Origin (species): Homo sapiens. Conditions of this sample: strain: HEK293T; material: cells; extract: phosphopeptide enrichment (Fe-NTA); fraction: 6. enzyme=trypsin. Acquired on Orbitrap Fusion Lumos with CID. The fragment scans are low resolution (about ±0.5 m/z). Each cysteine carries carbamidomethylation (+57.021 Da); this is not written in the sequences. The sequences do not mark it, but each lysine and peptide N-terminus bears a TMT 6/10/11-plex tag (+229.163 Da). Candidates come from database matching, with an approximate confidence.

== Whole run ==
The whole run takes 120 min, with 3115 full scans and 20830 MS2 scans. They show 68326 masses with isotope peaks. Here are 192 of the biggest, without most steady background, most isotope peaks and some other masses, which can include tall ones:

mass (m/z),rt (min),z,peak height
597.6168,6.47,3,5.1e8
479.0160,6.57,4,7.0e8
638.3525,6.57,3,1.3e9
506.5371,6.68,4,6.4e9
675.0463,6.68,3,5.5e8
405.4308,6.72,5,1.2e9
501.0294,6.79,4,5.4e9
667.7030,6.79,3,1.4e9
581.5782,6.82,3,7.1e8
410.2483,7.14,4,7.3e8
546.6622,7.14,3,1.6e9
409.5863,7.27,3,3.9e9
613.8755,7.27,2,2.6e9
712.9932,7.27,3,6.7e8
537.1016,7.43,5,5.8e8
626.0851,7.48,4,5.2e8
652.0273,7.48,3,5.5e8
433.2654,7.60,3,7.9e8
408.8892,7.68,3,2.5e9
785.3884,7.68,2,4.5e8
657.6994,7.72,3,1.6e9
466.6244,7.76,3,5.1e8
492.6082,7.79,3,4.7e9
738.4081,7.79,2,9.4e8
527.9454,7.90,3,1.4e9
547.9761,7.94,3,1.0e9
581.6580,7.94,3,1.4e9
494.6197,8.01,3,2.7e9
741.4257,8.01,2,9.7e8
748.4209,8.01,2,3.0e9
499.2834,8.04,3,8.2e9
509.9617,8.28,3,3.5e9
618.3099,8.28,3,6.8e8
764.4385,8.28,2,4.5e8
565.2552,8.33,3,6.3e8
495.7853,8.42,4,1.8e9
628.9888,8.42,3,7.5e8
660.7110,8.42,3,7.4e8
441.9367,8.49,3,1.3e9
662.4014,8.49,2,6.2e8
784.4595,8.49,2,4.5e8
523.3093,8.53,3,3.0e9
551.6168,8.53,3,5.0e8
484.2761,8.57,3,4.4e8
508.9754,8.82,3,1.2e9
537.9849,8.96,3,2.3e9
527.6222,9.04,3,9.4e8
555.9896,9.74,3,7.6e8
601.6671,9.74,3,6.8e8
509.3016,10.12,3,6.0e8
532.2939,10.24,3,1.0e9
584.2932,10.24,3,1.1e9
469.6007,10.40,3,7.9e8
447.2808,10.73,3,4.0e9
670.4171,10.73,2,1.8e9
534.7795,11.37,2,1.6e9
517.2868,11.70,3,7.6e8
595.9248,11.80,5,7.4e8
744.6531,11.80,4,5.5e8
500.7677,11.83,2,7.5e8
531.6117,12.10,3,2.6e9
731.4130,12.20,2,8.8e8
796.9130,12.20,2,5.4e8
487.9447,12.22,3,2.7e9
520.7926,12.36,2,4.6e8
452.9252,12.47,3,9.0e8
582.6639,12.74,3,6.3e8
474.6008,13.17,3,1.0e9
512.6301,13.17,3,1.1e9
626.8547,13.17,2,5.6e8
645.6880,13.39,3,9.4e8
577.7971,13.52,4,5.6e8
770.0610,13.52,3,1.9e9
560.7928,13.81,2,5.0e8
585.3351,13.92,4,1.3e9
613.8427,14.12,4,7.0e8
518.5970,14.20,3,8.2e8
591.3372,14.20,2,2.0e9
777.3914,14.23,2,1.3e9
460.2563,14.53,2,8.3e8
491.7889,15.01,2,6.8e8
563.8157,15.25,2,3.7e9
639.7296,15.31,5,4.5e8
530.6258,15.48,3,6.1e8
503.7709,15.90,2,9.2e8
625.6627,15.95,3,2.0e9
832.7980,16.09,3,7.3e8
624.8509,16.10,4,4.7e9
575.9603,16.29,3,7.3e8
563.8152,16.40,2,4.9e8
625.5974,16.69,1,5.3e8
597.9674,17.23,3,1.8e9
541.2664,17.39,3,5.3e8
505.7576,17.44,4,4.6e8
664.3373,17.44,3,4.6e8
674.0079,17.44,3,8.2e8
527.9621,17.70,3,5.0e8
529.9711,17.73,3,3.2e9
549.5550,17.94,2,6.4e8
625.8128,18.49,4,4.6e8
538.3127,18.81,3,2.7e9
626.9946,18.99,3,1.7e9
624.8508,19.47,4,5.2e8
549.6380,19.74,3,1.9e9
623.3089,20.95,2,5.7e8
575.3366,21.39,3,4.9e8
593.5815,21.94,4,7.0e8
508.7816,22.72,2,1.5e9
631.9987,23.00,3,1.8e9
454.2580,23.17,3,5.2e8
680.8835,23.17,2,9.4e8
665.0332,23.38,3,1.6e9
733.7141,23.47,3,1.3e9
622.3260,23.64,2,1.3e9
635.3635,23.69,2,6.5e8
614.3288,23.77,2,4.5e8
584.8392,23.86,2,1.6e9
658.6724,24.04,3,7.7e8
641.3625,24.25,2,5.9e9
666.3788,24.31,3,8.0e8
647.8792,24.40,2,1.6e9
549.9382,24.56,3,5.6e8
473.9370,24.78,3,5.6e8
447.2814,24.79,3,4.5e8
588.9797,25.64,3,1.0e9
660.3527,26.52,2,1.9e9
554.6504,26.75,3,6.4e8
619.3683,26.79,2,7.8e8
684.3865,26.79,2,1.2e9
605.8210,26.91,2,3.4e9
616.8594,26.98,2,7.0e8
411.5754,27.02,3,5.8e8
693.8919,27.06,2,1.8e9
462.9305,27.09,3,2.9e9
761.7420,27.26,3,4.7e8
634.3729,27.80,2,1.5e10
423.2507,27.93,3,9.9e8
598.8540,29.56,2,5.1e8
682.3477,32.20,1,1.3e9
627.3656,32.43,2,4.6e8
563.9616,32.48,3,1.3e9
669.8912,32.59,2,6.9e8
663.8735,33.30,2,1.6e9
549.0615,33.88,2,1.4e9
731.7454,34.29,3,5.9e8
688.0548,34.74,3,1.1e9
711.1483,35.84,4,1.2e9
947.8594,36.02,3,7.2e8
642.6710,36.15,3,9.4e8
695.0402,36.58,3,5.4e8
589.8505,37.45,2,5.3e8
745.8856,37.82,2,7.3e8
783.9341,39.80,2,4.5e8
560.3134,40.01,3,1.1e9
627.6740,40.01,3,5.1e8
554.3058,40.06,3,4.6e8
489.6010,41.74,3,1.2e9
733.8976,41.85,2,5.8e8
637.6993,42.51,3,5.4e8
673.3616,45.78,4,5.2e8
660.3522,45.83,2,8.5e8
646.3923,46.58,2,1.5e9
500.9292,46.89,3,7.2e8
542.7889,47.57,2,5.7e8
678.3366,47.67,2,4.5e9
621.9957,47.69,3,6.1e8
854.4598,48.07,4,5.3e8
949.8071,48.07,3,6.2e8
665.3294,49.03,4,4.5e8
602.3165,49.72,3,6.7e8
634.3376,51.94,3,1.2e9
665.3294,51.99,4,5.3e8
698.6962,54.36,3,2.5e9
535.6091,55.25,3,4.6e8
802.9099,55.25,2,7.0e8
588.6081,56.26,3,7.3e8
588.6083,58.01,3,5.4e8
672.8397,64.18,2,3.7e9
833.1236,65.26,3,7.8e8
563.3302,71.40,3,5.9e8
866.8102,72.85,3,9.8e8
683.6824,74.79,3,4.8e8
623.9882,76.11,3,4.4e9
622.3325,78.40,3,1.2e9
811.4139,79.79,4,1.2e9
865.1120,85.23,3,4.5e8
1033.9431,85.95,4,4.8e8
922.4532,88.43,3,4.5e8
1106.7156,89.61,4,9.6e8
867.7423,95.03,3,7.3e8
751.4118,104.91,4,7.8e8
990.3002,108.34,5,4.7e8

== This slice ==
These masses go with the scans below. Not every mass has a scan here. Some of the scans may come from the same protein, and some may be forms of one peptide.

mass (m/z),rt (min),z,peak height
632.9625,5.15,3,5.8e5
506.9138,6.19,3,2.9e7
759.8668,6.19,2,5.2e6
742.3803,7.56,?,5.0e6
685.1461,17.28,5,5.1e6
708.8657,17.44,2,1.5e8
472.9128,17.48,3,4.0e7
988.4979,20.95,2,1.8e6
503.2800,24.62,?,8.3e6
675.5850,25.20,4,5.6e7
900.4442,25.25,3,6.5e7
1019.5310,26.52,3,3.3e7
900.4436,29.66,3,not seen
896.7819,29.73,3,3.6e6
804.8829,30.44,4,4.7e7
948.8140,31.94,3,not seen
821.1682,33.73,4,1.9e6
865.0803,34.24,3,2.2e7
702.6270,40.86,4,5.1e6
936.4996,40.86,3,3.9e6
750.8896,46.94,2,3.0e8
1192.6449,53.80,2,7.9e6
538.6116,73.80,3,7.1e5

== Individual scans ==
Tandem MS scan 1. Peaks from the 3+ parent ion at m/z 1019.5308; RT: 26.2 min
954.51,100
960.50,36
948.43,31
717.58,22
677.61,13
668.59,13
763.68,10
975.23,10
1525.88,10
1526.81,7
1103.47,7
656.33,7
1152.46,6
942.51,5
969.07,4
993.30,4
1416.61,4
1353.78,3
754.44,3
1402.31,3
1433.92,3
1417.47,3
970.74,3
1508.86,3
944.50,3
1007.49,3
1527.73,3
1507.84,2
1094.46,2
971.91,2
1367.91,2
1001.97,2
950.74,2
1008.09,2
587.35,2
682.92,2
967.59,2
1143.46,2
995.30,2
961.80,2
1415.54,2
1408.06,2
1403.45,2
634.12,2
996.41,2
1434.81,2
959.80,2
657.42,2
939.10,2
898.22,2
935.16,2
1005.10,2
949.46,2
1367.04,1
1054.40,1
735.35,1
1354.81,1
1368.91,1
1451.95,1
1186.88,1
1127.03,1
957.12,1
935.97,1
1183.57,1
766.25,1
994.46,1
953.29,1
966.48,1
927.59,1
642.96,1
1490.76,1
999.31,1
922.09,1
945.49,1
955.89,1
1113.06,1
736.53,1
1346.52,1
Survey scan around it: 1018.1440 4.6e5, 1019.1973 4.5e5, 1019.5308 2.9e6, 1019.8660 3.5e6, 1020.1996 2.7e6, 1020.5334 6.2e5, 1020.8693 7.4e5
Leading candidate: KS[+79.9663]PVGKS[+79.9663]PPSTGSTYGSSQK (moderate, 80%); else KS[+79.9663]PVGKSPPS[+79.9663]TGSTYGSSQK (very low, 5%); else KS[+79.9663]PVGKSPPST[+79.9663]GSTYGSSQK (very low, 5%)
Explained peaks (first sequence): b11-H2O++ at 948.43, b7-H3PO4++ at 717.58, y13++ at 763.68, y13 at 1525.88, y13 isotope at 1526.81, b2-H3PO4 at 656.33, b2 at 754.44, b7-H3PO4 at 1433.92, b5 at 1007.49, y13-H2O at 1507.84, b4 at 950.74, b1 at 587.35, b7-H3PO4 isotope at 1434.81, b2-H3PO4 isotope at 657.42

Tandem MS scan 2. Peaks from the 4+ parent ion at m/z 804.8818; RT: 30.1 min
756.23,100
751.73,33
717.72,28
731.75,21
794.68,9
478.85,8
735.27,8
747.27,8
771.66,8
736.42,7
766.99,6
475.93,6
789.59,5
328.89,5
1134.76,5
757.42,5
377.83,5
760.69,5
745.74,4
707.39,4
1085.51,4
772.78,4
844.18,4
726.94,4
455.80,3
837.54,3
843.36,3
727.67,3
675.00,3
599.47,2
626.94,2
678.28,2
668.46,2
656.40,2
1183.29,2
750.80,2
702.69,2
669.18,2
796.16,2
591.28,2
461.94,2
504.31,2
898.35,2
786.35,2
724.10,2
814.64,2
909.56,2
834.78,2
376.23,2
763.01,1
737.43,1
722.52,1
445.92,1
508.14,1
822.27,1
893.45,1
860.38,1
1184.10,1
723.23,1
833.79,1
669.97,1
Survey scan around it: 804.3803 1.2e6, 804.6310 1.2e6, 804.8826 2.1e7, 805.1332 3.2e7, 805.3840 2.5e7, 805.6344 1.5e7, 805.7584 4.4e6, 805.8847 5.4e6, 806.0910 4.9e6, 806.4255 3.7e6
Leading candidate: KS[+79.9663]PVGKS[+79.9663]PPS[+79.9663]TGS[+79.9663]TYGSSQK (very low, 20%); else KS[+79.9663]PVGKS[+79.9663]PPST[+79.9663]GS[+79.9663]TYGSSQK (very low, 15%); else KS[+79.9663]PVGKS[+79.9663]PPSTGS[+79.9663]T[+79.9663]YGSSQK (very low, 15%); else KS[+79.9663]PVGKS[+79.9663]PPS[+79.9663]TGST[+79.9663]YGSSQK (very low, 10%); else none of these (low, 40%)
Explained peaks (first sequence): y16+++ at 756.23, b7-H3PO4++ at 717.72, y15-H2O+++ or y15-NH3+++ at 731.75, y12++ or y13-H3PO4++ at 794.68, b4++ at 475.93, b2-H3PO4++ at 328.89, y4 at 678.28, b2-H3PO4 at 656.40, y3 at 591.28

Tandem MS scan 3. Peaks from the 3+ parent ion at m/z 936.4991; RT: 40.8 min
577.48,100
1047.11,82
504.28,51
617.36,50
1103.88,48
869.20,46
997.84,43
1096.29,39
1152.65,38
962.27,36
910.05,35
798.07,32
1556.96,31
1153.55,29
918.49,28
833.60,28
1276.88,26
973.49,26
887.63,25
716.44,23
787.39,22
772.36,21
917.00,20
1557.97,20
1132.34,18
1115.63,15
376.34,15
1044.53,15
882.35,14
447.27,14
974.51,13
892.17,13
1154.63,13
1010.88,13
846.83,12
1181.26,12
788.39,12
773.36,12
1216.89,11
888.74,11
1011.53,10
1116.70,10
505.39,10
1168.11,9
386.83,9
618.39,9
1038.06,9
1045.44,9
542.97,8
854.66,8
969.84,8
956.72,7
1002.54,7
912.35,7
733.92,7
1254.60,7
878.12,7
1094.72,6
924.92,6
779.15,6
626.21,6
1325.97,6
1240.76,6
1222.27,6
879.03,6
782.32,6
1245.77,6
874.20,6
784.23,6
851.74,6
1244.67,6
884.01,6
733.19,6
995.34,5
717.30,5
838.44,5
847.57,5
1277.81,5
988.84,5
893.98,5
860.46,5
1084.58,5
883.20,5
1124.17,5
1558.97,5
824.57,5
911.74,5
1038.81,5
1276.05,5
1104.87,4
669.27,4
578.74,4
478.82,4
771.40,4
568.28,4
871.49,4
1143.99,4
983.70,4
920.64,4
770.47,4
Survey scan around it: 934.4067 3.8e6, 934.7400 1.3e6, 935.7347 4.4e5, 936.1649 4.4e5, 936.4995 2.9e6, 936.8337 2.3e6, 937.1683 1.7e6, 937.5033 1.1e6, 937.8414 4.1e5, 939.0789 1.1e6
Leading candidate: AGGKPSQS[+79.9663]PSQEAAGEAVLGAK (high, 95%)
Explained peaks: b8-H3PO4++ at 577.48, y3 at 504.28, y4 at 617.36, b19-H3PO4++ at 1103.88, b14-H3PO4++ at 869.20, b17-H3PO4++ at 997.84, b18++ at 1096.29, b19++ at 1152.65, b16-H3PO4++ at 962.27, b12-H3PO4++ at 798.07, y14 at 1556.96, b13-H3PO4++ at 833.60, y8 at 973.49, y5 at 716.44, y6 at 787.39, b4 at 772.36, y14 isotope at 1557.97, b20-H3PO4++ at 1132.34, y10 at 1115.63, y1 at 376.34, y9 at 1044.53, b13++ at 882.35, y2 at 447.27, y8 isotope at 974.51, b16++ at 1010.88, b12++ at 846.83, b20++ at 1181.26, y6 isotope at 788.39, b4 isotope at 773.36, b21++ or y20-H2O++ at 1216.89, y10 isotope at 1116.70, y3 isotope at 505.39, b21-H3PO4++ at 1168.11, b4++ at 386.83, y4 isotope at 618.39, y9 isotope at 1045.44, y14++ at 779.15, b11++ at 782.32, y11 at 1244.67, y5 isotope at 717.30, b7 at 1084.58, b10-H3PO4++ at 669.27

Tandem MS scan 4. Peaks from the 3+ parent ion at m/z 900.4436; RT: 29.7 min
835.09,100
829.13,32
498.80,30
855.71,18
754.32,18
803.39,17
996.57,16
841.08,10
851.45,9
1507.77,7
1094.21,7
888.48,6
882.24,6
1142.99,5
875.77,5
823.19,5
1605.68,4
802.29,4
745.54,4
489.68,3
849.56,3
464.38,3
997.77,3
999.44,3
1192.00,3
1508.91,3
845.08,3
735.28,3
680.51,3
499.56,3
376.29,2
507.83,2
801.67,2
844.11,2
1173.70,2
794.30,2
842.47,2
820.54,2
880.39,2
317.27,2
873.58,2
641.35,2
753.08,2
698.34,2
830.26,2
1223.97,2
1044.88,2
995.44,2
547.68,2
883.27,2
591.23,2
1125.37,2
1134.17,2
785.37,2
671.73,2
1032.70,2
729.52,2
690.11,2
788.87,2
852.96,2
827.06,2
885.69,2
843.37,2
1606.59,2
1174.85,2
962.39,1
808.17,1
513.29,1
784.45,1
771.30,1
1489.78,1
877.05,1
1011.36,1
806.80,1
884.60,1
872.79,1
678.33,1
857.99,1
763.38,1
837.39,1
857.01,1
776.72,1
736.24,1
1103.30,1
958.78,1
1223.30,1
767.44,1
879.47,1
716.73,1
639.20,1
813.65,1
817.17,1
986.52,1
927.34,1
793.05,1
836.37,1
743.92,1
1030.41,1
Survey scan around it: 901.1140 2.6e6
Leading candidate: SPVGKS[+79.9663]PPSTGS[+79.9663]TYGSSQK (moderate, 75%); else SPVGKS[+79.9663]PPSTGST[+79.9663]YGSSQK (very low, 10%); else none of these (very low, 15%)
Explained peaks (first sequence): b6-H3PO4++ at 498.80, y13-H3PO4++ at 754.32, y13++ at 803.39, b6-H3PO4 at 996.57, y13-H3PO4 at 1507.77, y18-H3PO4++ at 1142.99, y13 at 1605.68, b12-H3PO4++ at 802.29, b5++ at 464.38, y7 at 999.44, y18++ at 1192.00, y13-H3PO4 isotope at 1508.91, y5 at 735.28, y1 at 376.29, b7-H2O at 1173.70, y13-H2O++ at 794.30, y13 isotope at 1606.59, b7-H2O isotope at 1174.85, y5 isotope at 736.24

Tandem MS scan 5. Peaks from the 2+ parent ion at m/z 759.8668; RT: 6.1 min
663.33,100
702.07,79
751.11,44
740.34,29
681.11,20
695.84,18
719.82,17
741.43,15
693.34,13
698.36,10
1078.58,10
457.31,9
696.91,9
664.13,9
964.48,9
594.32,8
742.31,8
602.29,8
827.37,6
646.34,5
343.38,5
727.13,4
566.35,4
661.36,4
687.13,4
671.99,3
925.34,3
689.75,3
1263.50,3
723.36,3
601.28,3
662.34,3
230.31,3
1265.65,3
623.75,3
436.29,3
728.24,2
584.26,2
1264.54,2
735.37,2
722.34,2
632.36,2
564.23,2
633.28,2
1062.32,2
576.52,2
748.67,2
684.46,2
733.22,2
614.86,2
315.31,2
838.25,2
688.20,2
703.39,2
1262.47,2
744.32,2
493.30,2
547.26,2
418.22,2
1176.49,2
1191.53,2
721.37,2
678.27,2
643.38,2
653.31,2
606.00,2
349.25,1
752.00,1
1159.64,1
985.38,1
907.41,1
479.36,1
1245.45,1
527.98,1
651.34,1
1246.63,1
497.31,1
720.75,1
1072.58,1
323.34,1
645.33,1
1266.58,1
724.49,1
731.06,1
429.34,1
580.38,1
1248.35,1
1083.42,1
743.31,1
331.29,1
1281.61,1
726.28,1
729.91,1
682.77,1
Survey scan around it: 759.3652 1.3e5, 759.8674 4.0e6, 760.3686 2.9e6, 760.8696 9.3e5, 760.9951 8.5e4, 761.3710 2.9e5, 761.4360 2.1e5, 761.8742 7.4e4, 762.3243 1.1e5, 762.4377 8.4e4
Leading candidate: LNHS[+79.9663]PPQSSSR (high, 90%)
Explained peaks: b4-H3PO4 at 663.33, parent-H2O++ at 751.11, y7-H2O at 740.34, y7-H2O isotope at 741.43, y10-H3PO4 at 1078.58, b2 at 457.31, b4-H3PO4 isotope at 664.13, y9-H3PO4 at 964.48, b3 at 594.32, y8-H3PO4 at 827.37, b1 at 343.38, a3 at 566.35, y6 at 661.36, y8 at 925.34, y4 at 436.29, y5 at 564.23, y9 at 1062.32, b3-H2O at 576.52, b9-H3PO4 at 1159.64, b8-H3PO4 at 1072.58

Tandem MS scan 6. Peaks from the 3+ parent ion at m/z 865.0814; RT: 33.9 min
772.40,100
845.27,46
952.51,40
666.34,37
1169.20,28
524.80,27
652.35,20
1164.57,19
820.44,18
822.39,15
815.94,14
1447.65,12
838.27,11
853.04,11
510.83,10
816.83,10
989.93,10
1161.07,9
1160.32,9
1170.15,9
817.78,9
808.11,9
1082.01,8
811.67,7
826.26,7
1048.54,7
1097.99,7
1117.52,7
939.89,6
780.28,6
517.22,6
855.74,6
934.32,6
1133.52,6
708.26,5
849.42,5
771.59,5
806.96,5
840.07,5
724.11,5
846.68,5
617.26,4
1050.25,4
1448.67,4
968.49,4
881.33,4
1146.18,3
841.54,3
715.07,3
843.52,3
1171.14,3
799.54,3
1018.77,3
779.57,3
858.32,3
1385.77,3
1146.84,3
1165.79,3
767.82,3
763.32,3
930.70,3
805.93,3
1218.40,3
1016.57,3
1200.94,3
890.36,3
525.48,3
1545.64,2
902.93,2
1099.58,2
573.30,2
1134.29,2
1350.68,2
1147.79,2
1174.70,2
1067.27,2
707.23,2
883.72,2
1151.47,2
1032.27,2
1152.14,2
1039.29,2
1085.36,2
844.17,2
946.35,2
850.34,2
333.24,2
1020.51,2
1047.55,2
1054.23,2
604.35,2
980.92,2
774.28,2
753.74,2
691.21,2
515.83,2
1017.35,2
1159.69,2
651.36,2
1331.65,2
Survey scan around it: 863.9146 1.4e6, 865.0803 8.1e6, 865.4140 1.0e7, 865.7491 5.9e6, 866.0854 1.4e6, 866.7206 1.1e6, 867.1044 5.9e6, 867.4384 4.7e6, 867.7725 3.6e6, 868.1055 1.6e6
Leading candidate: ASESSKPWPDATYGTGS[+79.9663]ASR (moderate, 80%); else ASESSKPWPDATYGT[+79.9663]GSASR (very low, 10%); else ASESSKPWPDATYGTGSAS[+79.9663]R (very low, 5%)
Explained peaks (first sequence): b10++ at 772.40, b8++ at 666.34, b6++ at 524.80, y12-H3PO4 at 1164.57, y14-H3PO4 at 1447.65, y17-H3PO4++ at 989.93, b19-H3PO4++ at 1161.07, b11++ at 808.11, b17-H3PO4++ at 1082.01, b6 at 1048.54, y19-H3PO4++ at 1097.99, b18-H3PO4++ at 1117.52, y8-H3PO4 at 780.28, y7-H3PO4 at 617.26, b14++ at 968.49, y9-H3PO4 at 881.33, y14 at 1545.64, y15-H3PO4++ at 902.93, y13-H3PO4 at 1350.68, b4 at 604.35

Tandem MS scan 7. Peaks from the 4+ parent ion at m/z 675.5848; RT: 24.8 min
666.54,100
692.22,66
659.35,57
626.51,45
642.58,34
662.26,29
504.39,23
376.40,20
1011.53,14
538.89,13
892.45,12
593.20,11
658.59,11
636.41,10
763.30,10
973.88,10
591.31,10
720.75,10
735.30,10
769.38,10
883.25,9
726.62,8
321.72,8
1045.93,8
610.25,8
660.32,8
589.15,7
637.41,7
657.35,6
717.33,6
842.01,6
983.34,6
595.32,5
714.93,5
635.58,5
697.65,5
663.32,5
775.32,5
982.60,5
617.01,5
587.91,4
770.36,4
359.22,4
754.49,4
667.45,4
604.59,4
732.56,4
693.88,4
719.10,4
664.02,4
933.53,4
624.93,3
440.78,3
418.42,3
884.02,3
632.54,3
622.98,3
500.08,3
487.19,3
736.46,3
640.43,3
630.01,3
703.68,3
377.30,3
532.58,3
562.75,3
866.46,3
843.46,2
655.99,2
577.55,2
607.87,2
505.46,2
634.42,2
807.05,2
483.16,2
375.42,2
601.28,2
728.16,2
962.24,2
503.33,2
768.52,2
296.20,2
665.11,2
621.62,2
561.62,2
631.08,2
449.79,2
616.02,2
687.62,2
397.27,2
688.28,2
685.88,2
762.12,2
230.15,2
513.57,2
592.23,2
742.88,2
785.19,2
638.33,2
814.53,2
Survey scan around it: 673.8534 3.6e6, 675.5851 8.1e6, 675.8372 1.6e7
Leading candidate: S[+79.9663]PVGKS[+79.9663]PPSTGSTYGSSQK (very high, 98%)
Explained peaks: y11++ at 666.54, y2 or b5++ at 504.39, y1 at 376.40, b15++ at 1011.53, b6-H3PO4++ at 538.89, b13-H2O++ at 892.45, b3 at 593.20, y13++ at 763.30, b14-H2O++ at 973.88, y3 at 591.31, y5 at 735.30, y5 isotope at 736.46, y1 isotope at 377.30, y3 isotope at 592.23

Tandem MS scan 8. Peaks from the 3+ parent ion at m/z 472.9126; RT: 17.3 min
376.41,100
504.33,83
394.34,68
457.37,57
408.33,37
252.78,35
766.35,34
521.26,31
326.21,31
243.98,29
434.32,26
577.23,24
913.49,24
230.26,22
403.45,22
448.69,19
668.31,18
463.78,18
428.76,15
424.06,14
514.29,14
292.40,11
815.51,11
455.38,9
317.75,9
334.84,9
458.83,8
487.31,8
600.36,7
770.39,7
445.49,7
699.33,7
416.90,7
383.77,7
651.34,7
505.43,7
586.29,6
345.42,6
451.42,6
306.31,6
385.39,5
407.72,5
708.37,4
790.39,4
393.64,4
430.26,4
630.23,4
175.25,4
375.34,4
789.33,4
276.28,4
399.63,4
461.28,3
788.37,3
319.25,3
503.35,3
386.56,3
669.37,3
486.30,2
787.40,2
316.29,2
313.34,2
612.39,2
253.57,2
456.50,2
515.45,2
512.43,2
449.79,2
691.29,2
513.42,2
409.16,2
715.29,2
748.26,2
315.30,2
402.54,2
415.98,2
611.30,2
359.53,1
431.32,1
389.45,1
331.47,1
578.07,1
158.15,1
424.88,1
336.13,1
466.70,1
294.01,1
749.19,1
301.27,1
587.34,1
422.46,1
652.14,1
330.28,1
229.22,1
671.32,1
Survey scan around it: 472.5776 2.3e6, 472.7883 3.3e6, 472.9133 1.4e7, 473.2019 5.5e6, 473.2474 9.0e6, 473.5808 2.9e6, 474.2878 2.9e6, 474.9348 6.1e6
Leading candidate: TNS[+79.9663]PGFQK (high, 85%); else T[+79.9663]NSPGFQK (very low, 15%)
Explained peaks (first sequence): y1 at 376.41, y2 at 504.33, b6++ at 457.37, b6-H3PO4++ at 408.33, y2++ at 252.78, b5 at 766.35, b7++ at 521.26, y3++ at 326.21, b6 at 913.49, y5++ at 403.45, b5-H3PO4 at 668.31, b3-H3PO4 at 514.29, b6-H3PO4 at 815.51, b5-H3PO4++ at 334.84, b2 at 445.49, b5++ at 383.77, y3 at 651.34, y2 isotope at 505.43, b4-H3PO4++ at 306.31, y4 at 708.37, b5-H3PO4 isotope at 669.37, b3 at 612.39, b3-H3PO4 isotope at 515.45

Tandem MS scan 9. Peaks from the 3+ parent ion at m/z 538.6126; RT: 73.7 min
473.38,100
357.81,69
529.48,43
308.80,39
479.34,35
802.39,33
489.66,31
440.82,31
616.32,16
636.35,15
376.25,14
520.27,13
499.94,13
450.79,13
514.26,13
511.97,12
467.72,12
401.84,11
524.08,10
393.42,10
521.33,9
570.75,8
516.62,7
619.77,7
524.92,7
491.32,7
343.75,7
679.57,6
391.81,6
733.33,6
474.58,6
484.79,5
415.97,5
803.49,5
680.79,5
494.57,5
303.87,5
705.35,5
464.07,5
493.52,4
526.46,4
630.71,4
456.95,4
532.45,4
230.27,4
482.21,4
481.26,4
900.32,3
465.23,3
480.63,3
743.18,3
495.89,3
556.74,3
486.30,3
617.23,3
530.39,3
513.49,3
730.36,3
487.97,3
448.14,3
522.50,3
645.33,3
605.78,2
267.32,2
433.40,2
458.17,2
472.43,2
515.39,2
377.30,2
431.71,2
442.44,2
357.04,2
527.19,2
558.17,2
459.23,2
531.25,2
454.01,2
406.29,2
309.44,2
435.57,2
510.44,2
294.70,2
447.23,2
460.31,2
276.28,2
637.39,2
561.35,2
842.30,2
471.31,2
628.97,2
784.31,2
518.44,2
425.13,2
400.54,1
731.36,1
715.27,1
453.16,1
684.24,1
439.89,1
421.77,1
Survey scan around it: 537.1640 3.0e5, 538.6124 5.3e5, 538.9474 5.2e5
Leading candidate: FRT[+79.9663]PS[+79.9663]FLK (very high, 98%)
Explained peaks: b3-H3PO4++ at 308.80, b5++ at 489.66, b5-H3PO4++ at 440.82, b3-H3PO4 at 616.32, y3 at 636.35, y1 at 376.25, y5++ at 450.79, b6-H3PO4++ at 514.26, y5-H3PO4++ at 401.84, y4-H2O++ at 393.42, b7-H3PO4++ or y7-H3PO4++ at 570.75, b3-H3PO4 isotope at 617.23, y3 isotope at 637.39

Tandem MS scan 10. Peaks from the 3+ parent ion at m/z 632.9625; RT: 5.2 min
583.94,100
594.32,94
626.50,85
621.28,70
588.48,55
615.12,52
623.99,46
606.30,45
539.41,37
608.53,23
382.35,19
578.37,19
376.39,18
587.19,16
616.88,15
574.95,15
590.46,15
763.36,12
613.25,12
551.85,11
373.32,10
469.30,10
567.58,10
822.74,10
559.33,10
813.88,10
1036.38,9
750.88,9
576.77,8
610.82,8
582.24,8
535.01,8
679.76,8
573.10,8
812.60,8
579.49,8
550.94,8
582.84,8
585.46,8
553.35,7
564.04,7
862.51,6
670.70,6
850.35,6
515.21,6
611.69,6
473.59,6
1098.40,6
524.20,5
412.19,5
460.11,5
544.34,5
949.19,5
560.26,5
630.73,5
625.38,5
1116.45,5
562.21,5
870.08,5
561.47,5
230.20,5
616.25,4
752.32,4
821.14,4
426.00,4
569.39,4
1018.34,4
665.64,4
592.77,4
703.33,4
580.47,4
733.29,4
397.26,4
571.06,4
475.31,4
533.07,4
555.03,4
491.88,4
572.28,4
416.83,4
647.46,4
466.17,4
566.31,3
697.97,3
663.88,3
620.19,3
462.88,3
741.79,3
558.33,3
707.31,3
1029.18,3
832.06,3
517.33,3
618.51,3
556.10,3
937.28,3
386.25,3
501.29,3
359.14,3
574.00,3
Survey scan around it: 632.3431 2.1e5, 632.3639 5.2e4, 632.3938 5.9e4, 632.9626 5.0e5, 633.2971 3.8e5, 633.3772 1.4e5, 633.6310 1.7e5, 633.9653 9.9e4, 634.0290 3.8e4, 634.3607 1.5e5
Leading candidate: S[+79.9663]SSSSSQSSHSYK (moderate, 75%); else SS[+79.9663]SSSSQSSHSYK (very low, 15%)
Explained peaks (first sequence): y3 at 626.50, y2 at 539.41, y3-H2O at 608.53, y4++ at 382.35, y1 at 376.39, y4 at 763.36, y6++ at 469.30, y12++ at 750.88, y8++ at 576.77, b7-H3PO4 at 862.51, b1 at 397.26, b5-H3PO4 at 647.46, b2-H3PO4 at 386.25

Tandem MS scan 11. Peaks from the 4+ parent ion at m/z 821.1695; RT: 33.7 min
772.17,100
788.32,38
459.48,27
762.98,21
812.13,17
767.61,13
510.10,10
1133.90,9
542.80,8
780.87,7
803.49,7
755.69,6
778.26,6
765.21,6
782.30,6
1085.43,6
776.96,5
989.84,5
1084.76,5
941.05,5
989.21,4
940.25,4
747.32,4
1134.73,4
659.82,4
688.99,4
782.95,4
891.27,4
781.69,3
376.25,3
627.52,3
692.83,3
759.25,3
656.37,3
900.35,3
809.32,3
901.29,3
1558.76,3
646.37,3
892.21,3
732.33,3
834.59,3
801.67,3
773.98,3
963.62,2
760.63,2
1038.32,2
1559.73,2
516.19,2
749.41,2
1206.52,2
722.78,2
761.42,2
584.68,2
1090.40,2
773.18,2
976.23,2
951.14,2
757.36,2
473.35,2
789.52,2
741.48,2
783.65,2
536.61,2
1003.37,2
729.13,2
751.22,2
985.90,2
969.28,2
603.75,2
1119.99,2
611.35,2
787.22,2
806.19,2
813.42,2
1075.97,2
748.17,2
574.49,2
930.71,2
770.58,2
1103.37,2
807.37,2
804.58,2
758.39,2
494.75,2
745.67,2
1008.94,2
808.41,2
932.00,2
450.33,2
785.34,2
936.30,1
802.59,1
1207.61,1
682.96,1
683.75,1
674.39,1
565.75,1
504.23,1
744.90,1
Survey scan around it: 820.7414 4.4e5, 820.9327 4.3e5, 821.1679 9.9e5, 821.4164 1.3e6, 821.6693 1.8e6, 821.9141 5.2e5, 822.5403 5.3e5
Leading candidate: TESVTSGPMSPEGS[+79.9663]PSKS[+79.9663]PSKK (moderate, 75%); else TESVTSGPMSPEGS[+79.9663]PSKSPS[+79.9663]KK (very low, 10%); else TESVTSGPMSPEGSPS[+79.9663]KS[+79.9663]PSKK (very low, 5%)
Explained peaks (first sequence): y4++ at 459.48, b18-H3PO4++ at 1133.90, y3-NH3 at 803.49, y5 at 1084.76, y11-H3PO4++ at 941.05, b5 at 747.32, y1 at 376.25, b14-H3PO4 at 1558.76, b4 at 646.37, b6 at 834.59, b14-H3PO4 isotope at 1559.73, b10 at 1206.52, b5 isotope at 748.17, y3-NH3 isotope at 804.58, b10 isotope at 1207.61

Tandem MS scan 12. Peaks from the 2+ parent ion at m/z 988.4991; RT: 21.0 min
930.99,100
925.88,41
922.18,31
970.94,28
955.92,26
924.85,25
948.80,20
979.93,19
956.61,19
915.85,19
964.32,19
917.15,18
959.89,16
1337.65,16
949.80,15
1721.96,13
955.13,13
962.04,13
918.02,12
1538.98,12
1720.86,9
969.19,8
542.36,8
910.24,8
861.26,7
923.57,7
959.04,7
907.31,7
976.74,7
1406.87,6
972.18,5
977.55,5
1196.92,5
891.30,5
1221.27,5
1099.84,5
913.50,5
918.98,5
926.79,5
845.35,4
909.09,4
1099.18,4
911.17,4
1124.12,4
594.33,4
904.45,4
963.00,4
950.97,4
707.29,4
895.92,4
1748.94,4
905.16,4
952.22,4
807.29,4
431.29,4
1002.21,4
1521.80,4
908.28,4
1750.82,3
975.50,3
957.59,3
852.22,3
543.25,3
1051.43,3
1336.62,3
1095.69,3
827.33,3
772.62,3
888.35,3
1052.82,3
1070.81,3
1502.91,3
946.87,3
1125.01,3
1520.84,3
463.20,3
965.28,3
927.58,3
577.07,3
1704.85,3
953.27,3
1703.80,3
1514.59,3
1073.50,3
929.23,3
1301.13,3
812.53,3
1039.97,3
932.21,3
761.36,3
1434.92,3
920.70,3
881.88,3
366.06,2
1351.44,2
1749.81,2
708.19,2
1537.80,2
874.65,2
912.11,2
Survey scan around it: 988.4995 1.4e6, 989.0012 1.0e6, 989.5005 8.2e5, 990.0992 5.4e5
Leading candidate: SRS[+79.9663]PSTESQLMSK (low, 60%); else S[+79.9663]RSPSTESQLMSK (very low, 20%); else SRSPS[+79.9663]TESQLMSK (very low, 10%); else SRSPSTES[+79.9663]QLMSK (very low, 5%)
Explained peaks (first sequence): y6 at 922.18, b7-H3PO4 at 956.61, b3-H3PO4 at 542.36, y3 at 594.33, y6-H2O at 904.45, y4 at 707.29, b5-NH3 at 807.29, b7-H3PO4 isotope at 957.59, b3-H3PO4 isotope at 543.25, y7 at 1051.43, y10 at 1336.62, b6-H3PO4 at 827.33, b12-H3PO4 at 1502.91

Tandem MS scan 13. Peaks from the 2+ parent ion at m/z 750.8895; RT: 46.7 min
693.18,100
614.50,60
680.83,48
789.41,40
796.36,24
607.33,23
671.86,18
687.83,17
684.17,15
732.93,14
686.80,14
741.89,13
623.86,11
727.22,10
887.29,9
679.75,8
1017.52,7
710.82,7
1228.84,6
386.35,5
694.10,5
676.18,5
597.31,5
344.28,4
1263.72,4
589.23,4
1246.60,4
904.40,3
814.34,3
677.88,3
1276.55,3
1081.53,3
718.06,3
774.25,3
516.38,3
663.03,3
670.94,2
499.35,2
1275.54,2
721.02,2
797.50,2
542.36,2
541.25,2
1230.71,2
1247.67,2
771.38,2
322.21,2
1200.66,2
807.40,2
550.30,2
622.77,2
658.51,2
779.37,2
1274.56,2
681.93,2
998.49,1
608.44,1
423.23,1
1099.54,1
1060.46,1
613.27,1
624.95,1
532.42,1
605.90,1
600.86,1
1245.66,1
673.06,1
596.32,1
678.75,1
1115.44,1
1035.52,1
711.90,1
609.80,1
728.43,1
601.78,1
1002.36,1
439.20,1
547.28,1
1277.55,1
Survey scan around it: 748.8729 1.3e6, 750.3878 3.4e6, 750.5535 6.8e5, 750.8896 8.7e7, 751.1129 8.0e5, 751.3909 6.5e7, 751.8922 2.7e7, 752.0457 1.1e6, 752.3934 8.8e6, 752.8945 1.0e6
Leading candidate: RIDISPS[+79.9663]TFR (low, 40%); else RIDIS[+79.9663]PSTFR (very low, 35%); else RIDISPST[+79.9663]FR (very low, 25%)
Explained peaks (first sequence): b3 at 614.50, y7-H3PO4 at 789.41, b5-H2O at 796.36, parent-H2O++ at 741.89, b4 at 727.22, y7 at 887.29, y9-H3PO4 at 1017.52, b9-H3PO4 at 1228.84, b1 at 386.35, y6-H3PO4 at 676.18, b3-NH3 at 597.31, y5++ at 344.28, y5-H3PO4 at 589.23, y8-H3PO4 at 904.40, b5 at 814.34, b8-H3PO4 at 1081.53, y6 at 774.25, b2 at 499.35, b8-H3PO4++ at 541.25

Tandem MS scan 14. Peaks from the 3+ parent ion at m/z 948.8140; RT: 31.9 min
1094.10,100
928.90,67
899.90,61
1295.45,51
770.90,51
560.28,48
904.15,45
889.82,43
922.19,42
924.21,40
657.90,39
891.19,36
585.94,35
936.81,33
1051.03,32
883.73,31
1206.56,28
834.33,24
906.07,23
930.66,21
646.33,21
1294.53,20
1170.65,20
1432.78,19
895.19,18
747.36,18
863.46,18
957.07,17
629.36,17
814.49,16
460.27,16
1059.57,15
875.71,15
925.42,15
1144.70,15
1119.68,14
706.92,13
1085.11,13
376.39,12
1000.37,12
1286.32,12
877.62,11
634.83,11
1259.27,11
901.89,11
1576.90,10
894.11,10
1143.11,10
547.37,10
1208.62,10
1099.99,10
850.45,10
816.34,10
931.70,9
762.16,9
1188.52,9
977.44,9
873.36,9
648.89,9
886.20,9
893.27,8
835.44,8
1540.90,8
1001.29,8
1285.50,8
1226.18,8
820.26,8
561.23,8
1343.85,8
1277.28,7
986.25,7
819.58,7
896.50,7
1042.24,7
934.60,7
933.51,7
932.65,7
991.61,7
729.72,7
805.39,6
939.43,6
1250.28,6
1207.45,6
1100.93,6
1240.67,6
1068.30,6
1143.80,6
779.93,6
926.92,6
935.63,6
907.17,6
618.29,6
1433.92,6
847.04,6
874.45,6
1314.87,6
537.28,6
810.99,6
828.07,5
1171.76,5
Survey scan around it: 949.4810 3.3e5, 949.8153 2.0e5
Leading candidate: TESVTSGPMSPEGSPSKS[+79.9663]PSK (very high, 98%)
Explained peaks: b18-H3PO4++ at 1094.10, y13++ at 928.90, y11-H3PO4++ or y10++ at 770.90, y3 at 560.28, y9-H3PO4++ at 657.90, y7-H3PO4++ at 585.94, b10 at 1206.56, b6 at 834.33, b4 at 646.33, y7-H3PO4 at 1170.65, b12 at 1432.78, b5 at 747.36, y12++ or a7 at 863.46, y15-H3PO4++ at 957.07, y4-H3PO4 at 629.36, y12-H3PO4++ at 814.49, b2 at 460.27, b17++ at 1059.57, y9++ at 706.92, y7++ at 634.83, b18++ at 1143.11, y20-H3PO4++ at 1208.62, y17++ at 1099.99, b6-H2O at 816.34, b10-H2O at 1188.52, y14++ at 977.44, b7-H2O at 873.36, b6 isotope at 835.44, b11-H2O at 1285.50, b20-H2O++ at 1226.18, y3 isotope at 561.23, b10 isotope at 1207.45, b14-H2O++ at 779.93, a4 at 618.29, b12 isotope at 1433.92, b7-H2O isotope at 874.45, y9-H3PO4 at 1314.87, y6-H3PO4++ at 537.28, y11-H2O++ at 810.99, y7-H3PO4 isotope at 1171.76

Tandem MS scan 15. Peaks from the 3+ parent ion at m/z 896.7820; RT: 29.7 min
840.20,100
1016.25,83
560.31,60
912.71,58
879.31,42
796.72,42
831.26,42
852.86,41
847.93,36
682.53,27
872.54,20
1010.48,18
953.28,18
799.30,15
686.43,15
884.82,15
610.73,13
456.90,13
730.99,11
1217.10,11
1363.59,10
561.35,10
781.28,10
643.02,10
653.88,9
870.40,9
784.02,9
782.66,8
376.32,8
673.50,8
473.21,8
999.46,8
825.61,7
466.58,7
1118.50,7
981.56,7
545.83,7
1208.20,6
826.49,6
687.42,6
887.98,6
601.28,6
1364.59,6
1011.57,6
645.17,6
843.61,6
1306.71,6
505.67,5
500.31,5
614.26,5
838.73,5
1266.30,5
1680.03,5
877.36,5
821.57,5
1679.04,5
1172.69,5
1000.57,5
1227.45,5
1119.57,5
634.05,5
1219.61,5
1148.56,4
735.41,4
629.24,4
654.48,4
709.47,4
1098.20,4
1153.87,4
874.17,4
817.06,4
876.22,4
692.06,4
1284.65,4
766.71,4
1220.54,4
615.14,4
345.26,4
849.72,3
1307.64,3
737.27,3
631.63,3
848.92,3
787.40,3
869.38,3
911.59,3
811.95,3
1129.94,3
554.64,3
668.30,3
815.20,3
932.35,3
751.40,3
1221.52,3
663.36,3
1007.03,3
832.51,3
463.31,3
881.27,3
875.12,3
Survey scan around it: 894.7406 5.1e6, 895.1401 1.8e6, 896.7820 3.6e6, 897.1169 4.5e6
Leading candidate: DKTESVTSGPMSPEGS[+79.9663]PSK (very high, 99%)
Explained peaks: b12++ at 840.20, b16-H3PO4++ at 1016.25, y3 at 560.31, y15++ at 879.31, b11++ at 796.72, b12-H2O++ or b12-NH3++ at 831.26, b9++ at 682.53, y7 at 1010.48, b14++ at 953.28, y5-H3PO4 or y12-H3PO4++ at 686.43, b7++ at 610.73, y7-H3PO4++ at 456.90, b10++ at 730.99, b9 at 1363.59, y3 isotope at 561.35, y11-H3PO4++ at 643.02, b8++ at 653.88, y15-NH3++ or y15-H2O++ at 870.40, y1 at 376.32, b9-H2O++ at 673.50, y8-H3PO4 at 999.46, b6 at 1118.50, b15++ at 981.56, y7 isotope at 1011.57, b8 at 1306.71, y8-H3PO4++ at 500.31, y10-H3PO4++ at 614.26, y18++ at 1172.69, y8-H3PO4 isotope at 1000.57, b6 isotope at 1119.57, b7 at 1219.61, y12++ at 735.41, y4-H3PO4 at 629.24, y11-H3PO4 at 1284.65, b7 isotope at 1220.54, b1 at 345.26, b8 isotope at 1307.64, y10++ at 663.36, y2 at 463.31

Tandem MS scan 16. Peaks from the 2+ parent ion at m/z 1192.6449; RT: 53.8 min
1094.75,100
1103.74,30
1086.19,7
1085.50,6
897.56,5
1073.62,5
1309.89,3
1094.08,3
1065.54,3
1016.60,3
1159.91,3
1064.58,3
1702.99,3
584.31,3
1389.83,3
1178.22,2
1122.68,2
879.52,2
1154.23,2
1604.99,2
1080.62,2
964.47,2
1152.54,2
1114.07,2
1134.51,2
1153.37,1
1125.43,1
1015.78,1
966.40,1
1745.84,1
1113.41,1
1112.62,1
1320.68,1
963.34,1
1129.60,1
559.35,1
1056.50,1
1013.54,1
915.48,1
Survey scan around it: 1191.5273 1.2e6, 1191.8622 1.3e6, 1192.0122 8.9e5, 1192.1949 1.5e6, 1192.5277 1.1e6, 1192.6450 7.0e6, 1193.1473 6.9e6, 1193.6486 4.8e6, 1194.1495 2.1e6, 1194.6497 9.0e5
Leading candidate: ERS[+79.9663]PALKS[+79.9663]PLQSVVVR (moderate, 80%); else ERS[+79.9663]PALKSPLQS[+79.9663]VVVR (very low, 10%)
Explained peaks (first sequence): y8 at 897.56, y9 at 1064.58, y13 at 1702.99, b3-H3PO4 at 584.31, b8-H3PO4 at 1389.83, y8-H2O at 879.52, y13-H3PO4 at 1604.99, y5 at 559.35

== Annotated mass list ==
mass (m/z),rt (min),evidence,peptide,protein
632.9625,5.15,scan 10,S[+79.9663]SSSSSQSSHSYK (site uncertain),THRAP3
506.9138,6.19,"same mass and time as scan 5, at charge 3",LNHS[+79.9663]PPQSSSR,RBM26
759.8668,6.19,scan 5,LNHS[+79.9663]PPQSSSR,RBM26
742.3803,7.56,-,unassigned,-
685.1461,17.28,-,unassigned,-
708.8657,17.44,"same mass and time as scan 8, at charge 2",TNS[+79.9663]PGFQK (site uncertain),RBM26
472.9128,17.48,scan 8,TNS[+79.9663]PGFQK (site uncertain),RBM26
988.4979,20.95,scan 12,SRS[+79.9663]PSTESQLMSK (site uncertain),ADD2
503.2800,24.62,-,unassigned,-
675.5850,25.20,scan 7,S[+79.9663]PVGKS[+79.9663]PPSTGSTYGSSQK,THRAP3
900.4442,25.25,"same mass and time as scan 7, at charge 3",S[+79.9663]PVGKS[+79.9663]PPSTGSTYGSSQK,THRAP3
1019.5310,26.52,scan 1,KS[+79.9663]PVGKS[+79.9663]PPSTGSTYGSSQK (site uncertain),THRAP3
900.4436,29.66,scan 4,SPVGKS[+79.9663]PPSTGS[+79.9663]TYGSSQK (site uncertain),THRAP3
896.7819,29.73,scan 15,DKTESVTSGPMSPEGS[+79.9663]PSK,ADD2
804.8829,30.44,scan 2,KS[+79.9663]PVGKS[+79.9663]PPS[+79.9663]TGS[+79.9663]TYGSSQK (only a guess),"THRAP3, if the peptide is right"
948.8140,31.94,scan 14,TESVTSGPMSPEGSPSKS[+79.9663]PSK,ADD2
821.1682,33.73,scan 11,TESVTSGPMSPEGS[+79.9663]PSKS[+79.9663]PSKK (site uncertain),ADD2
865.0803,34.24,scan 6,ASESSKPWPDATYGTGS[+79.9663]ASR (site uncertain),THRAP3
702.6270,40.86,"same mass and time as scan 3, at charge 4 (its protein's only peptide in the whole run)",AGGKPSQS[+79.9663]PSQEAAGEAVLGAK,ABL1 (rests on one peptide)
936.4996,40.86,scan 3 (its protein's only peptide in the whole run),AGGKPSQS[+79.9663]PSQEAAGEAVLGAK,ABL1 (rests on one peptide)
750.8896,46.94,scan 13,RIDISPS[+79.9663]TFR (site uncertain),THRAP3
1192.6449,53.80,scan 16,ERS[+79.9663]PALKS[+79.9663]PLQSVVVR (site uncertain),THRAP3
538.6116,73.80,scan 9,FRT[+79.9663]PS[+79.9663]FLK,ADD2 (or a close relative)

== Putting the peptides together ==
- Scans 1, 4, 6, 7, 10, 13 and 16: 6 peptides of Thyroid hormone receptor-associated protein 3 (THRAP3, Q9Y2W1). These scans cover residues 216-235, 246-261, 314-333, 678-687 and 779-791 of its 955 residues. Scan 2 may belong here too.
- Scans 5 and 8: 2 peptides of RNA-binding protein 26 (RBM26, Q5T8P6). These scans cover residues 124-134 and 516-523 of its 1007 residues.
- Scans 9, 11, 12, 14 and 15: 5 peptides of Beta-adducin (ADD2, P35612). These scans cover residues 528-540, 682-705 and 709-716 of its 726 residues. 1 of the peptides could also come from a close relative.